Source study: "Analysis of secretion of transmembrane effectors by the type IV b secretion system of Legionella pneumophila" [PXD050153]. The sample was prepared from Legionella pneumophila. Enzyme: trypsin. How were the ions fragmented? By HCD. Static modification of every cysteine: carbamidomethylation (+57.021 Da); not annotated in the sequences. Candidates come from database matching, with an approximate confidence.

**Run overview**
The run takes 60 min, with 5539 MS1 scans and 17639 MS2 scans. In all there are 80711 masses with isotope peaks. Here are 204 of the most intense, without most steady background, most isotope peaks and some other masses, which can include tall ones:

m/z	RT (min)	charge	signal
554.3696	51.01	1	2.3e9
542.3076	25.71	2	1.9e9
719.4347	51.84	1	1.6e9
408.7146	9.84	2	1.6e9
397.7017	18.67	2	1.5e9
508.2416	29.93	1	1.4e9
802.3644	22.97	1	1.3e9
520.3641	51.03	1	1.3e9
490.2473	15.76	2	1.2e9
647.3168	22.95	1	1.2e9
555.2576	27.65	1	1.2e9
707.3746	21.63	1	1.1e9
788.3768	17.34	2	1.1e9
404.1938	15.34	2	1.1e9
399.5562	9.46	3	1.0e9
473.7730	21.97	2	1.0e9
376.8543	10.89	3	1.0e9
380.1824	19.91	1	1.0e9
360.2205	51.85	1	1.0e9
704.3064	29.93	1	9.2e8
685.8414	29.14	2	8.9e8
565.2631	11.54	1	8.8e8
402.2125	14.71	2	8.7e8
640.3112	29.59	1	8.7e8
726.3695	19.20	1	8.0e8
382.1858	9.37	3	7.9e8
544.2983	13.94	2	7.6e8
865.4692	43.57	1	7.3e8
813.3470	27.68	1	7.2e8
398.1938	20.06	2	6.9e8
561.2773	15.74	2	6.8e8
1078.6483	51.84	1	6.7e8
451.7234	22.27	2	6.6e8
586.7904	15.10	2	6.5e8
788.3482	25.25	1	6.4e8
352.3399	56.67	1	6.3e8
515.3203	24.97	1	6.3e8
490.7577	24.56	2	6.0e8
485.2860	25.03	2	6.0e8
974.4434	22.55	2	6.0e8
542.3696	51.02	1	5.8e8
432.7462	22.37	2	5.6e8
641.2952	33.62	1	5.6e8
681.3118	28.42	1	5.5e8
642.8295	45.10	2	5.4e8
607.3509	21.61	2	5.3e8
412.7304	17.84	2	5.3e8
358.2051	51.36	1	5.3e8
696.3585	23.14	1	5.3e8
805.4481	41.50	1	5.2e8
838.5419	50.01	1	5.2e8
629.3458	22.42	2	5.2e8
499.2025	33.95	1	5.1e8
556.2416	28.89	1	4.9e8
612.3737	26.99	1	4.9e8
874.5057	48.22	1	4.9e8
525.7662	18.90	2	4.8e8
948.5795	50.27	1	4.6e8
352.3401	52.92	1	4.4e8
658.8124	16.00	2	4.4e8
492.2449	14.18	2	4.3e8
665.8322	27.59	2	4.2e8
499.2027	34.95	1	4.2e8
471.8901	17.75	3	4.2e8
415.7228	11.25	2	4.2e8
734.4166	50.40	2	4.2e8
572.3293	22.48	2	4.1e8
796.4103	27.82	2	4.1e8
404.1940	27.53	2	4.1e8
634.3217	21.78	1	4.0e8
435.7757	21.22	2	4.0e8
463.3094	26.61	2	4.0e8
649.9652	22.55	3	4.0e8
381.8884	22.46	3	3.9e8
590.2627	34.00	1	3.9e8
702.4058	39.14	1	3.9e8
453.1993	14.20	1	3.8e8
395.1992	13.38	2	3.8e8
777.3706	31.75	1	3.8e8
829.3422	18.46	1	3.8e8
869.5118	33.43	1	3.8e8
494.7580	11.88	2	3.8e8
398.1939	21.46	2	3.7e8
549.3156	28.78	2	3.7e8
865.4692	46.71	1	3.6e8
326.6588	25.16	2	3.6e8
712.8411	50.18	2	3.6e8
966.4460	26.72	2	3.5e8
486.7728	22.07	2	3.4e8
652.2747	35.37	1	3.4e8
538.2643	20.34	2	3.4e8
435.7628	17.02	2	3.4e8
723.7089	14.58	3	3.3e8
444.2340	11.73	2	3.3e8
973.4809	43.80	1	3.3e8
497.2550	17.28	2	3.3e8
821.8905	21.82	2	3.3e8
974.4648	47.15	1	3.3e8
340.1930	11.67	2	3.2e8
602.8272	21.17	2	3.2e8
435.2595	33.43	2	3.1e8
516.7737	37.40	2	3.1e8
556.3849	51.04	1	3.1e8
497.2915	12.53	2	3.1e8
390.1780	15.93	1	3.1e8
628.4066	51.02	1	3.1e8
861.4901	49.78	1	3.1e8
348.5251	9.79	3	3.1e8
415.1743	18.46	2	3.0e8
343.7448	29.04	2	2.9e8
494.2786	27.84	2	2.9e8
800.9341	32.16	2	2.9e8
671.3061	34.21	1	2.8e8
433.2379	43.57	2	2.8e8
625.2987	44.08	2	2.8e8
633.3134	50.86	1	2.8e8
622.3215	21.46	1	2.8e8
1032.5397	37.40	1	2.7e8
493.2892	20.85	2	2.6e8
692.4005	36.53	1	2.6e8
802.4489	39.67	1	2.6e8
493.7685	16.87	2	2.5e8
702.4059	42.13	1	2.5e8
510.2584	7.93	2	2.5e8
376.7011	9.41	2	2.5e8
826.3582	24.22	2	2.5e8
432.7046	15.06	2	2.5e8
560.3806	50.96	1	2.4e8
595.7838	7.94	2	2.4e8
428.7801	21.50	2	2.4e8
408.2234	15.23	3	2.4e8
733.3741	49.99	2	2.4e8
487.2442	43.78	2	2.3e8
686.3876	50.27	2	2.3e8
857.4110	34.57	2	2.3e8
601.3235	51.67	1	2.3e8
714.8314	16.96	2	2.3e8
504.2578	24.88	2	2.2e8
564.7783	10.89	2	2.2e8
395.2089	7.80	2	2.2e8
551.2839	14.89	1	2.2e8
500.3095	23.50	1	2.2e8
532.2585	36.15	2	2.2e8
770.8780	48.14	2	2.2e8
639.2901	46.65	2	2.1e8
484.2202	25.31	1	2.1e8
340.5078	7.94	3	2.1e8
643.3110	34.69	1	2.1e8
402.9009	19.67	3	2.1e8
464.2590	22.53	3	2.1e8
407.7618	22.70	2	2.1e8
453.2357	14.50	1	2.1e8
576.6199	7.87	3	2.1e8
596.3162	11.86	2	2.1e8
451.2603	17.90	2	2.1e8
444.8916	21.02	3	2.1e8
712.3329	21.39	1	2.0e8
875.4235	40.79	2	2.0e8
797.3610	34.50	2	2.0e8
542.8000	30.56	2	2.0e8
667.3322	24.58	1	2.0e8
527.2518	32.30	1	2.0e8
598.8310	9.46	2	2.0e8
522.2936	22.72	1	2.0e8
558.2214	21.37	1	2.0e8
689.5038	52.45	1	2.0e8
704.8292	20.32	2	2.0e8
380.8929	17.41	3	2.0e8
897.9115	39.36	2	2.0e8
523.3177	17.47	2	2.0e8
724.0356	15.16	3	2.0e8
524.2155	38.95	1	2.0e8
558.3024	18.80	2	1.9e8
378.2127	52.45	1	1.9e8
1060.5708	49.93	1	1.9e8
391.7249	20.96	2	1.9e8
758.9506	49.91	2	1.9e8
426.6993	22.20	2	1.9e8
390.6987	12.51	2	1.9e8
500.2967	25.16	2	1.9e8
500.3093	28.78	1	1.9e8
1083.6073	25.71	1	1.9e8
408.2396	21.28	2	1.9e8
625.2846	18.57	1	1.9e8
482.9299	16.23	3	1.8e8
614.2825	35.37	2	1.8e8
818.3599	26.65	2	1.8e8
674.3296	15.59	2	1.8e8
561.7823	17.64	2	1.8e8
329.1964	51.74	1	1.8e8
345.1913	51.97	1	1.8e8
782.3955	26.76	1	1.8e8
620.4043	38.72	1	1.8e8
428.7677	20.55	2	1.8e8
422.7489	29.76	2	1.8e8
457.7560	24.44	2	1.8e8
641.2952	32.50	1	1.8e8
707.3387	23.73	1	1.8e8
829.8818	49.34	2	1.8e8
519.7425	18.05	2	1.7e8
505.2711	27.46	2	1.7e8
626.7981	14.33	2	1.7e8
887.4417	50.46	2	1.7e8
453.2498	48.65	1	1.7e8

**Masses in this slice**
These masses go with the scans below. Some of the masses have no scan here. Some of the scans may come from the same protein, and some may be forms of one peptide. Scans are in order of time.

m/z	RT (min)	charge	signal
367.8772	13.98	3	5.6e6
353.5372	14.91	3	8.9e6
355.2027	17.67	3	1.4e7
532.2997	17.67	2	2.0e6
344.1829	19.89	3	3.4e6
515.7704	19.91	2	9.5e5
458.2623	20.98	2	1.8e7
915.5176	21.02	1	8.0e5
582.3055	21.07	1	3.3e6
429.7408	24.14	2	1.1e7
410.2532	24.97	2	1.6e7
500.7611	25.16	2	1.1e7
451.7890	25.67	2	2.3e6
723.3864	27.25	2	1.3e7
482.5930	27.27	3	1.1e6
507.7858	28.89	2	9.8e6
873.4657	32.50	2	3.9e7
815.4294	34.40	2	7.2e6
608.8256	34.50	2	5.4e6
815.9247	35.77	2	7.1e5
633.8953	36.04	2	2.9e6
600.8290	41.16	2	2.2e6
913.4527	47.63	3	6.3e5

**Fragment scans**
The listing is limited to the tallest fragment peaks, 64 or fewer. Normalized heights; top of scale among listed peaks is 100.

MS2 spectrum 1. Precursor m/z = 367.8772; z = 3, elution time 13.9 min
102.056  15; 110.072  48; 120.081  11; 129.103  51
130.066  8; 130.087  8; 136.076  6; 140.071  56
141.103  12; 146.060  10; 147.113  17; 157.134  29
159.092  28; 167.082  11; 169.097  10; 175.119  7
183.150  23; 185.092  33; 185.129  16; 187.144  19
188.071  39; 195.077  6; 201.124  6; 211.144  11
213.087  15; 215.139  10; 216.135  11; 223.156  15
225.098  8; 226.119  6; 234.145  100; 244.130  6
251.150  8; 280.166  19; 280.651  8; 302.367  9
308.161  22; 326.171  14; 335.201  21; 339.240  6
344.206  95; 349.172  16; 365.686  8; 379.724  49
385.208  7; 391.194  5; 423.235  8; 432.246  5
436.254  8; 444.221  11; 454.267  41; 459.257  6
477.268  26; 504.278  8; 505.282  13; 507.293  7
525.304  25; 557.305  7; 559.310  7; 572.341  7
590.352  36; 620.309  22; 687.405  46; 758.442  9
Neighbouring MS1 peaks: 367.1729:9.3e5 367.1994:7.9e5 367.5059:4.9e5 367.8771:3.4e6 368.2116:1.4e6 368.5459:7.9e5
Assigned peaks: no ion series assigned
Likeliest peptide: not identified

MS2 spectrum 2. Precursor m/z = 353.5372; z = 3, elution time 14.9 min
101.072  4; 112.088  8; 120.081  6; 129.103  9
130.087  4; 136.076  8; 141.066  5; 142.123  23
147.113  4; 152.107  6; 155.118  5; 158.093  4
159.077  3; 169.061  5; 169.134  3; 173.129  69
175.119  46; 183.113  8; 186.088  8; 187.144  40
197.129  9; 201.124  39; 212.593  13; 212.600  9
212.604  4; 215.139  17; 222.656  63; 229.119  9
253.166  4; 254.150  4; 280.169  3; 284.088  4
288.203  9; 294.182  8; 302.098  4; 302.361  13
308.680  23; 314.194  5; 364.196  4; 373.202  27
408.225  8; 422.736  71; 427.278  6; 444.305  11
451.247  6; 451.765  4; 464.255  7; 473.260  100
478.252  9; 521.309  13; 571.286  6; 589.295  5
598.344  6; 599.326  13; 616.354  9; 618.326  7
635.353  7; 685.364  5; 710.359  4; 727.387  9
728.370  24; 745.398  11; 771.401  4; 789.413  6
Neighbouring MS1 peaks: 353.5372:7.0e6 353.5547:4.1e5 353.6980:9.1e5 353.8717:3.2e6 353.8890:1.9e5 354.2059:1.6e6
Assigned peaks: 175.119 = y1 +R; 444.305 = y3 +LR; 222.656 = y3²⁺; 280.169 = y4²⁺ +D; 616.354 = y5 +G; 308.680 = y5²⁺; 745.398 = y6 +E; 373.202 = y6²⁺; 422.736 = y7²⁺ +V; 473.260 = y8²⁺ +T; 215.139 = b2 +IT; 158.093 = y1-NH3; 314.194 = y2-NH3; 427.278 = y3-NH3; 598.344 = y5-H2O; 599.326 = y5-NH3; 727.387 = y6-H2O; 364.196 = y6-H2O²⁺; 464.255 = y8-H2O²⁺; 197.129 = b2-H2O; 187.144 = a2; 173.129 = int TV-CO; 183.113 = int TV-H2O; 201.124 = int TV; 229.119 = int VE; 284.088 = int EGD-H2O; 302.098 = int EGD; 112.088 = imm(R-NH3)
Likeliest peptide: ITVEGDLRR, high, 99%
Source protein: Small ribosomal subunit protein uS13 (rpsM, Q5ZYM1)

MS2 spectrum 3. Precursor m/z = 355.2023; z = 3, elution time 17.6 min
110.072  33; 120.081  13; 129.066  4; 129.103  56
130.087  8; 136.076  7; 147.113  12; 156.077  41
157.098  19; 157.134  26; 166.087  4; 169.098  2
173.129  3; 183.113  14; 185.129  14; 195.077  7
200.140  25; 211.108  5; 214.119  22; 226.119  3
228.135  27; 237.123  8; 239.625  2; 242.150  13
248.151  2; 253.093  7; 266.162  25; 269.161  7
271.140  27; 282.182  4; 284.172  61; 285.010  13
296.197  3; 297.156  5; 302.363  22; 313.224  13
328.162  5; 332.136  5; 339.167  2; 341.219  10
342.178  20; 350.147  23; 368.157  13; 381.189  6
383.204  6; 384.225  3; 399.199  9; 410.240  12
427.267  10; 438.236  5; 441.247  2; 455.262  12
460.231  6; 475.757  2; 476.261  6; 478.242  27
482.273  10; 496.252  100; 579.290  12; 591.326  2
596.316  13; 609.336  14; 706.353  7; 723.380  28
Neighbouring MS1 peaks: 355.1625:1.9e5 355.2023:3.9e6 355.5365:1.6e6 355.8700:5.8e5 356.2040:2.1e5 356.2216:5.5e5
Assigned peaks: 147.113 = y1 +K; 284.172 = y2 +H; 399.199 = y3 +D; 496.252 = y4 +P; 609.336 = y5 +I; 723.380 = y6 +N; 475.757 = y9²⁺ +AGV; 185.129 = b2 +IA; 242.150 = b3 +G; 341.219 = b4 +V; 455.262 = b5 +N; 129.103 = y1-H2O; 130.087 = y1-NH3; 266.162 = y2-H2O; 381.189 = y3-H2O; 478.242 = y4-H2O; 239.625 = y4-H2O²⁺; 591.326 = y5-H2O; 706.353 = y6-NH3; 438.236 = b5-NH3; 157.134 = a2; 313.224 = a4; 427.267 = a5; 129.066 = int AG; 157.098 = int GV; 200.140 = int NI-CO; 214.119 = int VN; 228.135 = int NI; 253.093 = int DH; 271.140 = int GVN; 342.178 = int AGVN; 350.147 = int PDH; 384.225 = int GVNI; 110.072 = imm(H)
Likeliest peptide: IAGVNIPDHK, high, 99%
Source protein: Small ribosomal subunit protein uS13 (rpsM, Q5ZYM1)

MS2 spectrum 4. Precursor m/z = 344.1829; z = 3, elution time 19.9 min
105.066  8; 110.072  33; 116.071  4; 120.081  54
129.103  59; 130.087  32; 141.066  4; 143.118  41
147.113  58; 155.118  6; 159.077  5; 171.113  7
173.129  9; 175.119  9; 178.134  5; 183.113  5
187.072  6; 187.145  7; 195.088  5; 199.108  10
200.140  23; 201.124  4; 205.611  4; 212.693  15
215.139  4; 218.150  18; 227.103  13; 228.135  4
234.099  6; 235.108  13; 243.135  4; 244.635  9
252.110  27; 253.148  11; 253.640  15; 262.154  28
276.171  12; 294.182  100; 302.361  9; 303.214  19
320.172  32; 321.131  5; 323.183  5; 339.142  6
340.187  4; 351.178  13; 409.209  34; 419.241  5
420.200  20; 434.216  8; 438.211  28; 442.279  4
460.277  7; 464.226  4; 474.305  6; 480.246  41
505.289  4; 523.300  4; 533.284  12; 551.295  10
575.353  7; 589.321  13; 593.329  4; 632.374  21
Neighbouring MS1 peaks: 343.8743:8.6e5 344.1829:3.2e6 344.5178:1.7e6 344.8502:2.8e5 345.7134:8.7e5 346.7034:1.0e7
Assigned peaks: 147.113 = y1 +K; 294.182 = y2 +F; 409.209 = y3 +D; 480.246 = y4 +A; 593.329 = y5 +L; 252.110 = b3 +GGH; 351.178 = b4 +V; 438.211 = b5 +S; 551.295 = b6 +L; 129.103 = y1-H2O; 130.087 = y1-NH3; 276.171 = y2-H2O; 234.099 = b3-H2O; 420.200 = b5-H2O; 533.284 = b6-H2O; 323.183 = a4; 523.300 = a6; 159.077 = int AD-CO; 173.129 = int SL-CO; 183.113 = int SL-H2O; 187.072 = int AD; 195.088 = int GH; 201.124 = int SL; 110.072 = imm(H); 120.081 = imm(F)
Likeliest peptide: GGHVSLADFK, high, 99%
Source protein: Lytic murein transglycosylase (JBK99_16355, A0AAN5TCH5)

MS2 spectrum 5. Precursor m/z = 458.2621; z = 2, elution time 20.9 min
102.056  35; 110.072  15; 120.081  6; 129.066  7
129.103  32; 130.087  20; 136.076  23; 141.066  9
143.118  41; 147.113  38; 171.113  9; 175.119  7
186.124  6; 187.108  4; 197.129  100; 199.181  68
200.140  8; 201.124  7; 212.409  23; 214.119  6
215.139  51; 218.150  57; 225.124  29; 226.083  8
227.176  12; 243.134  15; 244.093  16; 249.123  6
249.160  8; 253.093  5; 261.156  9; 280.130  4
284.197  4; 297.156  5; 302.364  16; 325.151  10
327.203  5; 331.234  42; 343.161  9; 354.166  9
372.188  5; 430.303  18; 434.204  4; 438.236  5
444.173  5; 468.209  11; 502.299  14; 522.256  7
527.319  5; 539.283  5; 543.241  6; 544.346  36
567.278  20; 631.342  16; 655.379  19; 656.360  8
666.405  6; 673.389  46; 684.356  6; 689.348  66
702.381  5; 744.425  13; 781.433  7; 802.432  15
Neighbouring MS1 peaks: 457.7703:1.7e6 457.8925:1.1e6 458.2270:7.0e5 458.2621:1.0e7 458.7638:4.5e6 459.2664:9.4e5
Assigned peaks: 147.113 = y1 +K; 218.150 = y2 +A; 331.234 = y3 +L; 430.303 = y4 +V; 544.346 = y5 +N; 673.389 = y6 +E; 243.134 = b2 +EL; 129.103 = y1-H2O; 130.087 = y1-NH3; 200.140 = y2-H2O; 201.124 = y2-NH3; 527.319 = y5-NH3; 655.379 = y6-H2O; 656.360 = y6-NH3; 225.124 = b2-H2O; 354.166 = b3-H2O; 468.209 = b4-H2O; 567.278 = b5-H2O; 102.056 = a1; 215.139 = a2; 186.124 = int NV-CO; 214.119 = int NV; 226.083 = int EN-H2O; 244.093 = int EN; 284.197 = int VLA; 325.151 = int ENV-H2O; 327.203 = int NVL; 343.161 = int ENV
Likeliest peptide: ELENVLAK, high, 98%
Source protein: Cell division protein FtsQ (ftsQ, A0A2S6EV54)

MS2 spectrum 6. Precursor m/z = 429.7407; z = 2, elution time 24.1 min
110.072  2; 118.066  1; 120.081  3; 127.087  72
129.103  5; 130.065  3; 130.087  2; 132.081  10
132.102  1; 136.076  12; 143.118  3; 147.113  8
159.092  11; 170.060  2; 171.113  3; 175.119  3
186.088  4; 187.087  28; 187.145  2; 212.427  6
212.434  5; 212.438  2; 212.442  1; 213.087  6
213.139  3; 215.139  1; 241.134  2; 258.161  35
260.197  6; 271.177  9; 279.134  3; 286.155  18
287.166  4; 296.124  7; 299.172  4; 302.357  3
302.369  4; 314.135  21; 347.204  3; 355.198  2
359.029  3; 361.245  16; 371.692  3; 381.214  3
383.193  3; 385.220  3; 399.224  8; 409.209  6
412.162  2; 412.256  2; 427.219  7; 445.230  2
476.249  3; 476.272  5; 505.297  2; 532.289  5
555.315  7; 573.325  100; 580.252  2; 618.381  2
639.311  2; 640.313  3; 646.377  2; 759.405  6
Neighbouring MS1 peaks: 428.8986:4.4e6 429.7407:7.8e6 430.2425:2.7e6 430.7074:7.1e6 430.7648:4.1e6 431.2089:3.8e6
Assigned peaks: 147.113 = y1 +K; 260.197 = y2 +L; 361.245 = y3 +T; 476.272 = y4 +D; 573.325 = y5 +P; 287.166 = y5²⁺; 759.405 = y6 +W; 286.155 = b2 +VW; 129.103 = y1-H2O; 130.087 = y1-NH3; 555.315 = y5-H2O; 371.692 = y6-NH3²⁺; 258.161 = a2; 187.145 = int TL-CO; 213.087 = int PD; 215.139 = int TL; 296.124 = int PDT-H2O; 314.135 = int PDT; 427.219 = int PDTL; 159.092 = imm(W)
Likeliest peptide: VWPDTLK, high, 98%
Source protein: Cell division protein FtsQ (ftsQ, A0A2S6EV54)
Probable co-eluting peptide: RVEFIYEATR, 3+, precursor 428.56. Ions: 175.119 = y1; 347.204 = y3; 385.220 = b3; 476.249 = y4; 532.289 = b4; 639.311 = y5

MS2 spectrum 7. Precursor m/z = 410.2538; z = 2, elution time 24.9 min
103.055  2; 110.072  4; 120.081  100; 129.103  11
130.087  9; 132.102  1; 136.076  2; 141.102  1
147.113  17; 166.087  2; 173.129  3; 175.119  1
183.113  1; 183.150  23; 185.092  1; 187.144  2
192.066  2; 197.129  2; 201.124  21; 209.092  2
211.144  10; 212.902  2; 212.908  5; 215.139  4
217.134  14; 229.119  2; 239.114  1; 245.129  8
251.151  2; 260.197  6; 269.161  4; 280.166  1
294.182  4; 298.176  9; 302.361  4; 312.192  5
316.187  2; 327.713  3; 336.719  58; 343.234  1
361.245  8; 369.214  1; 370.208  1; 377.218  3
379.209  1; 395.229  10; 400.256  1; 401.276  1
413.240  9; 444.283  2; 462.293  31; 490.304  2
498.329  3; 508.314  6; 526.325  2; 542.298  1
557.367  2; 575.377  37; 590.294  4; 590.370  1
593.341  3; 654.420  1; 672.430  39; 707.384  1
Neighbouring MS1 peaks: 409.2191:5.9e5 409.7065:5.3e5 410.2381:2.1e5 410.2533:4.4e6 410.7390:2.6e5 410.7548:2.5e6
Assigned peaks: 147.113 = y1 +K; 260.197 = y2 +I; 361.245 = y3 +T; 462.293 = y4 +T; 575.377 = y5 +I; 672.430 = y6 +P; 336.719 = y6²⁺; 245.129 = b2 +FP; 129.103 = y1-H2O; 130.087 = y1-NH3; 343.234 = y3-H2O; 444.283 = y4-H2O; 557.367 = y5-H2O; 654.420 = y6-H2O; 327.713 = y6-H2O²⁺; 542.298 = b5-H2O; 217.134 = a2; 183.150 = int PI-CO; 187.144 = int IT-CO; 197.129 = int IT-H2O; 211.144 = int PI; 215.139 = int IT; 294.182 = int PIT-H2O; 298.176 = int ITT-H2O; 312.192 = int PIT; 316.187 = int ITT; 413.240 = int PITT; 526.325 = int PITTI; 120.081 = imm(F)
Likeliest peptide: FPITTIK, high, 99%
Source protein: Cell division protein FtsQ (ftsQ, A0A2S6EV54)

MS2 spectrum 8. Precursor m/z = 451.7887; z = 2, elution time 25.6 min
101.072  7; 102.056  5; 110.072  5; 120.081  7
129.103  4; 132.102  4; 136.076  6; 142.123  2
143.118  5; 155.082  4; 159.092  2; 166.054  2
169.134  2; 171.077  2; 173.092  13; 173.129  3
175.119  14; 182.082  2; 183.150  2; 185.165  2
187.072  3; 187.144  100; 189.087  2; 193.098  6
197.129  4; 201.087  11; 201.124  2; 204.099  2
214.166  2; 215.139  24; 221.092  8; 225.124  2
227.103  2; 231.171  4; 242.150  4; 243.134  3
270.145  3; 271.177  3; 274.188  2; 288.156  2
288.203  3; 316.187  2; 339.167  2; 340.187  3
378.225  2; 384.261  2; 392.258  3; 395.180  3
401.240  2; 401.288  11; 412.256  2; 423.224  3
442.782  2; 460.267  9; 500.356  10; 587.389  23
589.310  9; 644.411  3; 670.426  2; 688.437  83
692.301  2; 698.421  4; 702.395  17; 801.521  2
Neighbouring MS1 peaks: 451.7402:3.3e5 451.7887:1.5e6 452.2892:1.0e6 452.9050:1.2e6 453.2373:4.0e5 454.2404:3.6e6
Assigned peaks: 175.119 = y1 +R; 288.203 = y2 +I; 401.288 = y3 +I; 500.356 = y4 +V; 587.389 = y5 +S; 688.437 = y6 +T; 801.521 = y7 +L; 215.139 = b2 +TL; 316.187 = b3 +T; 271.177 = y2-NH3; 384.261 = y3-NH3; 670.426 = y6-H2O; 392.258 = y7-H2O²⁺; 197.129 = b2-H2O; 187.144 = a2; 442.782 = precursor-H2O²⁺; 171.077 = int TS-H2O; 189.087 = int TS; 270.145 = int TSV-H2O; 288.156 = int TSV; 401.240 = int LTSV
Likeliest peptide: TLTSVIIR, high, 99%
Source protein: Dot/Icm T4SS effector RavI (ravI, A0AAN5T140)

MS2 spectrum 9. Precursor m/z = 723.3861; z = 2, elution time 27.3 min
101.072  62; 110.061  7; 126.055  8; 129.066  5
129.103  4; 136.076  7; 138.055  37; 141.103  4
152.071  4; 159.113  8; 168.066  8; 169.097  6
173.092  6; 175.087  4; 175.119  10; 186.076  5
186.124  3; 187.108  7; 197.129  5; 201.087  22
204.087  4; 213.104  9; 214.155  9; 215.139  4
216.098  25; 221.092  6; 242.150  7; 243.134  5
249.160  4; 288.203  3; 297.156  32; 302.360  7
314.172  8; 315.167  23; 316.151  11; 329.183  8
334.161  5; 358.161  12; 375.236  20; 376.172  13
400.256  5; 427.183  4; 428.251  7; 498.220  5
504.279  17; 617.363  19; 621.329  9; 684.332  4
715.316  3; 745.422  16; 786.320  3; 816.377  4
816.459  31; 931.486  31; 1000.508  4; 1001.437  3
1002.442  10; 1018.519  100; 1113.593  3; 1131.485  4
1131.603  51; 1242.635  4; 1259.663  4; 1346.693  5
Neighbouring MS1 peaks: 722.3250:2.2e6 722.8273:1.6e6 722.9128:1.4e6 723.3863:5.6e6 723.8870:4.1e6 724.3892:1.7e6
Assigned peaks: 175.119 = y1 +R; 288.203 = y2 +L; 375.236 = y3 +S; 504.279 = y4 +E; 617.363 = y5 +L; 745.422 = y6 +Q; 816.459 = y7 +A; 931.486 = y8 +D; 1018.519 = y9 +S; 1131.603 = y10 +L; 1259.663 = y11 +Q; 1346.693 = y12 +S; 187.108 = b2 +VS; 315.167 = b3 +Q; 428.251 = b4 +L; 1000.508 = y9-H2O; 1113.593 = y10-H2O; 1242.635 = y11-NH3; 621.329 = y11-H2O²⁺; 169.097 = b2-H2O; 297.156 = b3-H2O; 159.113 = a2; 400.256 = a4; 214.155 = int QL-CO; 215.139 = int LE-CO; 216.098 = int SQ; 242.150 = int QL; 243.134 = int LE; 316.151 = int LSD; 329.183 = int SQL; 101.072 = imm(Q)
Likeliest peptide: VSQLSDAQLESLR, high, 99%
Source protein: Small ribosomal subunit protein uS13 (rpsM, Q5ZYM1)

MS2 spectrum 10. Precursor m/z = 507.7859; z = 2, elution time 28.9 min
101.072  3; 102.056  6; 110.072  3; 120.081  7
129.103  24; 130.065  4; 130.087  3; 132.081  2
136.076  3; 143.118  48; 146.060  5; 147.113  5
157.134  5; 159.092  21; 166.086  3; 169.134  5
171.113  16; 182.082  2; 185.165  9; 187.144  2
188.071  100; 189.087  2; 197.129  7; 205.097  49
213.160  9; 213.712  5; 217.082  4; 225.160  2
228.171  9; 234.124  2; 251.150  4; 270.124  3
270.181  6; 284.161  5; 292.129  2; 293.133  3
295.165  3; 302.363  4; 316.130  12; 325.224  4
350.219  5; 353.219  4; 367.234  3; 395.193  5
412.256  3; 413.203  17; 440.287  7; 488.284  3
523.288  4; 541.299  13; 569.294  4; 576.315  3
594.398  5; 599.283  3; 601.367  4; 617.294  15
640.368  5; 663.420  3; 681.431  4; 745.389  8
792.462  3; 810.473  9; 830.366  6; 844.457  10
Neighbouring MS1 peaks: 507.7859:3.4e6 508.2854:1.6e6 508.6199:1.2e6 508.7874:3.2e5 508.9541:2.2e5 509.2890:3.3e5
Assigned peaks: 205.097 = y1 +W; 617.294 = y5; 745.389 = y6 +K; 844.457 = y7 +V; 171.113 = b2 +GI; 270.181 = b3 +V; 594.398 = b6 +KPV; 681.431 = b7 +S; 810.473 = b8 +E; 316.130 = y2-H2O; 599.283 = y5-H2O; 663.420 = b7-H2O; 792.462 = b8-H2O; 143.118 = a2; 284.161 = int PVS; 325.224 = int VKP; 412.256 = int KPVS; 413.203 = int PVSE; 102.056 = imm(E); 159.092 = imm(W)
Likeliest peptide: GIVKPVSEW, high, 99%
Source protein: Lytic murein transglycosylase (JBK99_16355, A0AAN5TCH5)

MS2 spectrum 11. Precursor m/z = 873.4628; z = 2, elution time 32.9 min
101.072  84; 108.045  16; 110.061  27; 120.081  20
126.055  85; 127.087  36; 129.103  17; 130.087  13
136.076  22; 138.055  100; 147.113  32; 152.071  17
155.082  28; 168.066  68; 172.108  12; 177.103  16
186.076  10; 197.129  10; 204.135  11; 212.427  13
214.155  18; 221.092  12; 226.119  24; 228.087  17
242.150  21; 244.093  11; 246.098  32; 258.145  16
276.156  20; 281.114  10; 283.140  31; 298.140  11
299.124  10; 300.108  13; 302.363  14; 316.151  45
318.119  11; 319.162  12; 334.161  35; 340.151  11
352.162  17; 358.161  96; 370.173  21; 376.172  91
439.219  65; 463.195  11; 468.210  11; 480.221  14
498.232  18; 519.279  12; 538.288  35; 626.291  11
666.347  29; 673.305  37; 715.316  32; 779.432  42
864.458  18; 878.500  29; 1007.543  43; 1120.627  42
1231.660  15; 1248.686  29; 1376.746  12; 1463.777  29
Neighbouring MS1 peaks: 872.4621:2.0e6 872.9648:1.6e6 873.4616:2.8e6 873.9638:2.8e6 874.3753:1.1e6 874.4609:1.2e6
Assigned peaks: 147.113 = y1 +K; 276.156 = y2 +E; 439.219 = y3 +Y; 538.288 = y4 +V; 666.347 = y5 +Q; 779.432 = y6 +L; 878.500 = y7 +V; 1007.543 = y8 +E; 1120.627 = y9 +L; 1248.686 = y10 +Q; 1376.746 = y11 +Q; 1463.777 = y12 +S; 155.082 = b2 +GP; 283.140 = b3 +Q; 370.173 = b4 +S; 498.232 = b5 +Q; 626.291 = b6 +Q; 129.103 = y1-H2O; 130.087 = y1-NH3; 258.145 = y2-H2O; 1231.660 = y10-NH3; 352.162 = b4-H2O; 480.221 = b5-H2O; 127.087 = a2; 864.458 = precursor-H2O²⁺; 101.072 = imm(Q); 136.076 = imm(Y)
Likeliest peptide: GPQSQQLEVLQVYEK, high, 99%
Source protein: Cell division protein FtsQ (ftsQ, A0A2S6EV54)

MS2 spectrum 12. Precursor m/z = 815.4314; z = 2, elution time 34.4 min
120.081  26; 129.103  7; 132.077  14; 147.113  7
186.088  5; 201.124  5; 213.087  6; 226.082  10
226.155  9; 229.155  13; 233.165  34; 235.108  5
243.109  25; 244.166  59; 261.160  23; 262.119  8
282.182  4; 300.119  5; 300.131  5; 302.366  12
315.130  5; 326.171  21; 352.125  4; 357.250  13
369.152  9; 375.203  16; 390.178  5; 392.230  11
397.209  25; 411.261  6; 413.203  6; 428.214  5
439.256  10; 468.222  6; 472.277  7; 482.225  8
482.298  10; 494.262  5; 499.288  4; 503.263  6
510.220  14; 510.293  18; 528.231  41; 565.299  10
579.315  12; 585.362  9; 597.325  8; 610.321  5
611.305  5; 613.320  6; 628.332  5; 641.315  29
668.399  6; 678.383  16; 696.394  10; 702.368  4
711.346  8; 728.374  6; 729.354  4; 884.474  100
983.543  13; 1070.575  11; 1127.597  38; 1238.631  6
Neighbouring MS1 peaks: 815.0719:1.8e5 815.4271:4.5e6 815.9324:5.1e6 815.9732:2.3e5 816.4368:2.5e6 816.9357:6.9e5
Assigned peaks: 147.113 = y1 +K; 244.166 = y2 +P; 357.250 = y3 +I; 472.277 = y4 +D; 585.362 = y5 +L; 884.474 = y8 +PSD; 983.543 = y9 +V; 1070.575 = y10 +S; 1127.597 = y11 +G; 628.332 = y12²⁺ +Q; 261.160 = b2 +LF; 375.203 = b3 +N; 503.263 = b4 +Q; 129.103 = y1-H2O; 226.155 = y2-H2O; 1238.631 = y12-NH3; 728.374 = b7-H2O; 729.354 = b7-NH3; 233.165 = a2; 186.088 = int QG; 243.109 = int NQ; 262.119 = int FN; 300.119 = int PSD; 300.131 = int NQG; 326.171 = int DIP; 390.178 = int FNQ; 413.203 = int PSDL; 439.256 = int LDIP; 528.231 = int PSDLD; 641.315 = int PSDLDI; 120.081 = imm(F)
Likeliest peptide: LFNQGSVPSDLDIPK, high, 99%
Source protein: Cell division protein FtsQ (ftsQ, A0A2S6EV54)

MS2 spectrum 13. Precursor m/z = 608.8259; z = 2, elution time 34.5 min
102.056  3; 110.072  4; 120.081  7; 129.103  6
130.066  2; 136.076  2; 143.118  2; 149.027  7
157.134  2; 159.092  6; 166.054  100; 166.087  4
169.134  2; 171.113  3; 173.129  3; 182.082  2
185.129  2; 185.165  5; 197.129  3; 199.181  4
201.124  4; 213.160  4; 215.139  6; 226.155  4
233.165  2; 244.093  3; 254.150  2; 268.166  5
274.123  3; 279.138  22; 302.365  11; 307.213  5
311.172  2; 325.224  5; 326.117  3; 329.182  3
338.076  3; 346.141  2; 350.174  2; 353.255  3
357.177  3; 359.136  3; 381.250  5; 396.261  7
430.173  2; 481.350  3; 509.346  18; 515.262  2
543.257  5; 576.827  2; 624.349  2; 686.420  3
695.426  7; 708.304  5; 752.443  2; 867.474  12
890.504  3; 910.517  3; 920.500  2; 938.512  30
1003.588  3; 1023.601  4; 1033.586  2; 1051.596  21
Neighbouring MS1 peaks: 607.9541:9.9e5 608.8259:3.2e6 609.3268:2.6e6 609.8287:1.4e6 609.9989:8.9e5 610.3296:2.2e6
Assigned peaks: 166.054 = y1 +M(ox); 279.138 = y2 +L; 350.174 = y3 +A; 708.304 = y6 +WGD; 226.155 = b2 +KP; 325.224 = b3 +V; 396.261 = b4 +A; 509.346 = b5 +I; 695.426 = b6 +W; 752.443 = b7 +G; 867.474 = b8 +D; 938.512 = b9 +A; 1051.596 = b10 +L; 102.056 = y1-CH4SO; 215.139 = y2-CH4SO; 307.213 = b3-H2O; 920.500 = b9-H2O; 1033.586 = b10-H2O; 481.350 = a5; 910.517 = a9; 1023.601 = a10; 576.827 = precursor-CH4SO²⁺; 143.118 = int VA-CO; 157.134 = int AI-CO; 169.134 = int PV-CO; 171.113 = int VA; 185.129 = int AI; 197.129 = int PV; 244.093 = int GDA; 268.166 = int PVA; 357.177 = int GDAL; 359.136 = int WGD; 381.250 = int PVAI; 430.173 = int WGDA; 624.349 = int PVAIWG; 159.092 = imm(W)
Likeliest peptide: KPVAIWGDALM(ox), high, 99%
Source protein: Cell division protein FtsQ (ftsQ, A0A2S6EV54)

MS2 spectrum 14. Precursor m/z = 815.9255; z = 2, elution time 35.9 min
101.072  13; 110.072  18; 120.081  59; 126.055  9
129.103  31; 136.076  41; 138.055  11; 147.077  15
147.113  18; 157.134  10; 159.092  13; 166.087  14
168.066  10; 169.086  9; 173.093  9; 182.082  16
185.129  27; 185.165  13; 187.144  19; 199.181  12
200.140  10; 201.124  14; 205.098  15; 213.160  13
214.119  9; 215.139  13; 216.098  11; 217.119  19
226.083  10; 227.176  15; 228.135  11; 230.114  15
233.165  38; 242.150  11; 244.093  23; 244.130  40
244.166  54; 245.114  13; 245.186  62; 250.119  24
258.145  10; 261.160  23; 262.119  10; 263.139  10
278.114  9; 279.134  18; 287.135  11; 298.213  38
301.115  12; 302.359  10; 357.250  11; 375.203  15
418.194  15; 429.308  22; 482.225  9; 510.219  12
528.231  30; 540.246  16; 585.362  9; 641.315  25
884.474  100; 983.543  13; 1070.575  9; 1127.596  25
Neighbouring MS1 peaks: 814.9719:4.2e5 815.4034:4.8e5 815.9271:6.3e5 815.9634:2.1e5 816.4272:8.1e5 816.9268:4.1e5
Relative to scan 12, the neutral mass is about 0.99 Da heavier. The peaks in common include scan 12's y1, y2, y3, y5, y8, y9, y10 and y11.
Assigned peaks: 147.113 = y1 +K; 244.166 = y2 +P; 357.250 = y3 +I; 585.362 = y5 +LD; 884.474 = y8 +PSD; 983.543 = y9 +V; 1070.575 = y10 +S; 1127.596 = y11 +G; 261.160 = b2 +LF; 375.203 = b3 +N; 129.103 = y1-H2O; 233.165 = a2; 244.130 = int GSV; 301.115 = int NQ(deam)G; 528.231 = int PSDLD; 641.315 = int PSDLDI; 120.081 = imm(F)
Likeliest peptide: LFNQ(deam)GSVPSDLDIPK, medium, 65% / LFNQGSVPSDLDIPK as its M+1 isotope, very low, 30%
A deamidated peptide is hard to tell from a heavier isotope of the unmodified one.
Source protein: Cell division protein FtsQ (ftsQ, A0A2S6EV54)

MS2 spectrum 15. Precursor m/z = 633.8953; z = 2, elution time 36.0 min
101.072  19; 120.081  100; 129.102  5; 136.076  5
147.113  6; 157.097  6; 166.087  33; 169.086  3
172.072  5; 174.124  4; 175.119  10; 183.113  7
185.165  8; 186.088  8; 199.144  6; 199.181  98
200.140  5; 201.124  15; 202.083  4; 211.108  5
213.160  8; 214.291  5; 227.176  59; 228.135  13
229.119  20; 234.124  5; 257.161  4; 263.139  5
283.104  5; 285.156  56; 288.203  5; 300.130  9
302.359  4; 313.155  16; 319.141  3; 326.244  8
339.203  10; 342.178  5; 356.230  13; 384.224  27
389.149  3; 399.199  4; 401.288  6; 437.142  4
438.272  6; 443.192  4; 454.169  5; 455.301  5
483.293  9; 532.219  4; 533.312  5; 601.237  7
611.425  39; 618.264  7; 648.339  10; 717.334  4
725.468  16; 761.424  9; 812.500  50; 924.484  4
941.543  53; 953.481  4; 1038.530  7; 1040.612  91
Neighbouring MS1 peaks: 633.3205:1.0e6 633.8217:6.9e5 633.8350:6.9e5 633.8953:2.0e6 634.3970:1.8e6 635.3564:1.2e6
Assigned peaks: 175.119 = y1 +R; 288.203 = y2 +L; 401.288 = y3 +L; 611.425 = y5 +PI; 725.468 = y6 +N; 812.500 = y7 +S; 941.543 = y8 +E; 1040.612 = y9 +V; 227.176 = b2 +LI; 326.244 = b3 +V; 199.181 = a2; 185.165 = int IV-CO; 201.124 = int VE-CO; 202.083 = int SN; 211.108 = int VE-H2O; 213.160 = int IV; 229.119 = int VE; 438.272 = int NPIL
Likeliest peptide: LIVESNPILLR, high, 99%
Source protein: Dot/Icm T4SS effector RavI (ravI, A0AAN5T140)
Probable co-eluting peptide: INNYIDCLIK, 2+, precursor 633.33. Ions: 147.113 = y1; 228.135 = b2; 342.178 = b3; 533.312 = y4; 648.339 = y5; 761.424 = y6; 924.484 = y7; 1038.530 = y8

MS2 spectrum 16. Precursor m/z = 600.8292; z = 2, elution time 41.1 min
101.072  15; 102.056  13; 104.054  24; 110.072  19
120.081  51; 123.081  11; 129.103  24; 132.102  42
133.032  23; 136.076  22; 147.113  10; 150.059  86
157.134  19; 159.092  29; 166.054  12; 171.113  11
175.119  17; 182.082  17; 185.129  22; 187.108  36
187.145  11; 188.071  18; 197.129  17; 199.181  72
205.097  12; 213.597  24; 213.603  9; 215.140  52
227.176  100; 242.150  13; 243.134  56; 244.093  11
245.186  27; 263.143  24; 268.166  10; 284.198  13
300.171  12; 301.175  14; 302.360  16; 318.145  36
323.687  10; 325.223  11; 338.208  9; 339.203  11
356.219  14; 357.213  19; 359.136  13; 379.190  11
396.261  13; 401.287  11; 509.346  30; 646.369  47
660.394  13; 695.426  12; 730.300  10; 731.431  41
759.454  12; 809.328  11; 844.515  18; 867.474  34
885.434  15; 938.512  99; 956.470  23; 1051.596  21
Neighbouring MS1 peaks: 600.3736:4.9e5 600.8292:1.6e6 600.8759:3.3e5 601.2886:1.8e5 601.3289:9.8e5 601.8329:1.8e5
Relative to scan 13, this peptide measures about 15.99 Da lighter. Recurring here: scan 13's b3, b4, b5, b6, b8, b9 and b10. Moved by the same mass: scan 13's y1 to 150.059, y2 to 263.143.
Assigned peaks: 150.059 = y1 +M; 263.143 = y2 +L; 325.223 = b3 +KPV; 396.261 = b4 +A; 509.346 = b5 +I; 695.426 = b6 +W; 867.474 = b8 +GD; 938.512 = b9 +A; 1051.596 = b10 +L; 244.093 = int GDA; 268.166 = int PVA; 284.198 = int VAI; 359.136 = int WGD; 104.054 = imm(M); 159.092 = imm(W)
Likeliest peptide: KPVAIWGDALM, high, 99%
Source protein: Cell division protein FtsQ (ftsQ, A0A2S6EV54)

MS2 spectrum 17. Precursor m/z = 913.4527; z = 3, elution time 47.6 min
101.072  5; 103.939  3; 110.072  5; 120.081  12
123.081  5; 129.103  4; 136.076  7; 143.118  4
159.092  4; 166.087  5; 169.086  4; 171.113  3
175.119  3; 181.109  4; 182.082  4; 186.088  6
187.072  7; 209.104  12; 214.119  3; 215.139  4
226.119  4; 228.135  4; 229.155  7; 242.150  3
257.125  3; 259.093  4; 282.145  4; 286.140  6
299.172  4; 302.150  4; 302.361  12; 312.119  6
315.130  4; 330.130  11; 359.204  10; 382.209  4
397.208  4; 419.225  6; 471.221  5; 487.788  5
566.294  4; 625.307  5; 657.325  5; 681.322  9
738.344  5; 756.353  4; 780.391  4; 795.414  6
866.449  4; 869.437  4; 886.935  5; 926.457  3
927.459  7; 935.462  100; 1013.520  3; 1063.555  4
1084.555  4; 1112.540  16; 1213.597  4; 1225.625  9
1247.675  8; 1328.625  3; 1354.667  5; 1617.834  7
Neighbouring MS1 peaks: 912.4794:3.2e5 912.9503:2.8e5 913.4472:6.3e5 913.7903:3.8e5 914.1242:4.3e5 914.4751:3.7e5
Assigned peaks: 175.119 = y1 +R; 359.204 = y3 +PS; 625.307 = y5 +HE; 795.414 = y7 +GI; 866.449 = y8 +A; 1013.520 = y9 +F; 1084.555 = y10 +A; 1213.597 = y11 +E; 1328.625 = y12 +D; 738.344 = y13²⁺ +F; 886.935 = y16²⁺ +PSL; 935.462 = y17²⁺ +P; 259.093 = b2 +EE; 330.130 = b3 +A; 756.353 = b7; 869.437 = b8 +I; 471.221 = y4-NH3; 926.457 = y17-H2O²⁺; 312.119 = b3-H2O; 681.322 = b6-H2O; 143.118 = int GI-CO; 171.113 = int GI; 186.088 = int QG; 242.150 = int LQ; 257.125 = int QQ; 282.145 = int PPS; 299.172 = int QGI; 657.325 = int PPSLFD; 101.072 = imm(Q); 110.072 = imm(H); 120.081 = imm(F)
Likeliest peptide: EEALQQGIPPSLFDEAFAGIHEPSR, high, 99%
Source protein: Lytic murein transglycosylase (JBK99_16355, A0AAN5TCH5)

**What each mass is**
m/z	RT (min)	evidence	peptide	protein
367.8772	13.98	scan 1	unlabelled	-
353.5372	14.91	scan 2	ITVEGDLRR	rpsM
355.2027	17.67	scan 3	IAGVNIPDHK	rpsM
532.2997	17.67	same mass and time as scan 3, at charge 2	IAGVNIPDHK	rpsM
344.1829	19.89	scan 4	GGHVSLADFK	Lytic murein transglycosylase (A0AAN5TCH5)
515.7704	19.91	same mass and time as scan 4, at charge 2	GGHVSLADFK	Lytic murein transglycosylase (A0AAN5TCH5)
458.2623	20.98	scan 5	ELENVLAK	ftsQ
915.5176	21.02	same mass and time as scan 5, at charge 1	ELENVLAK	ftsQ
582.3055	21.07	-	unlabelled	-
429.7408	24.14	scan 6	VWPDTLK	ftsQ
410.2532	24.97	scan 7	FPITTIK	ftsQ
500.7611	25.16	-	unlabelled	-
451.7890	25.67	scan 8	TLTSVIIR	ravI
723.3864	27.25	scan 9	VSQLSDAQLESLR	rpsM
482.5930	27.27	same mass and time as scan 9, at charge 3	VSQLSDAQLESLR	rpsM
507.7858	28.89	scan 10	GIVKPVSEW	Lytic murein transglycosylase (A0AAN5TCH5)
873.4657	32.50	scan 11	GPQSQQLEVLQVYEK	ftsQ
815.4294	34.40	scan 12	LFNQGSVPSDLDIPK	ftsQ
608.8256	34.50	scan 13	KPVAIWGDALM(ox)	ftsQ
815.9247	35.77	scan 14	LFNQ(deam)GSVPSDLDIPK (uncertain)	ftsQ
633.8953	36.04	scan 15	LIVESNPILLR	ravI
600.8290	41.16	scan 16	KPVAIWGDALM	ftsQ
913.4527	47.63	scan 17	EEALQQGIPPSLFDEAFAGIHEPSR	Lytic murein transglycosylase (A0AAN5TCH5)

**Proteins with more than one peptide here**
- Scans 2, 3 and 9: 3 peptides of Small ribosomal subunit protein uS13 (rpsM, Q5ZYM1). These scans cover residues 4-13, 45-57 and 63-71 of its 118 residues.
- Scans 4, 10 and 17: 3 peptides of Lytic murein transglycosylase (JBK99_16355, A0AAN5TCH5). These scans cover residues 38-62, 168-177 and 253-261 of its 325 residues.
- Scans 5, 6, 7, 11, 12, 13, 14 and 16: 6 peptides of Cell division protein FtsQ (ftsQ, A0A2S6EV54). These scans cover residues 39-45, 57-64, 96-102, 109-119, 125-139 and 142-156 of its 239 residues.
- Scans 8 and 15: 2 peptides of Dot/Icm T4SS effector RavI (ravI, A0AAN5T140). These scans cover residues 10-17 and 29-39 of its 336 residues.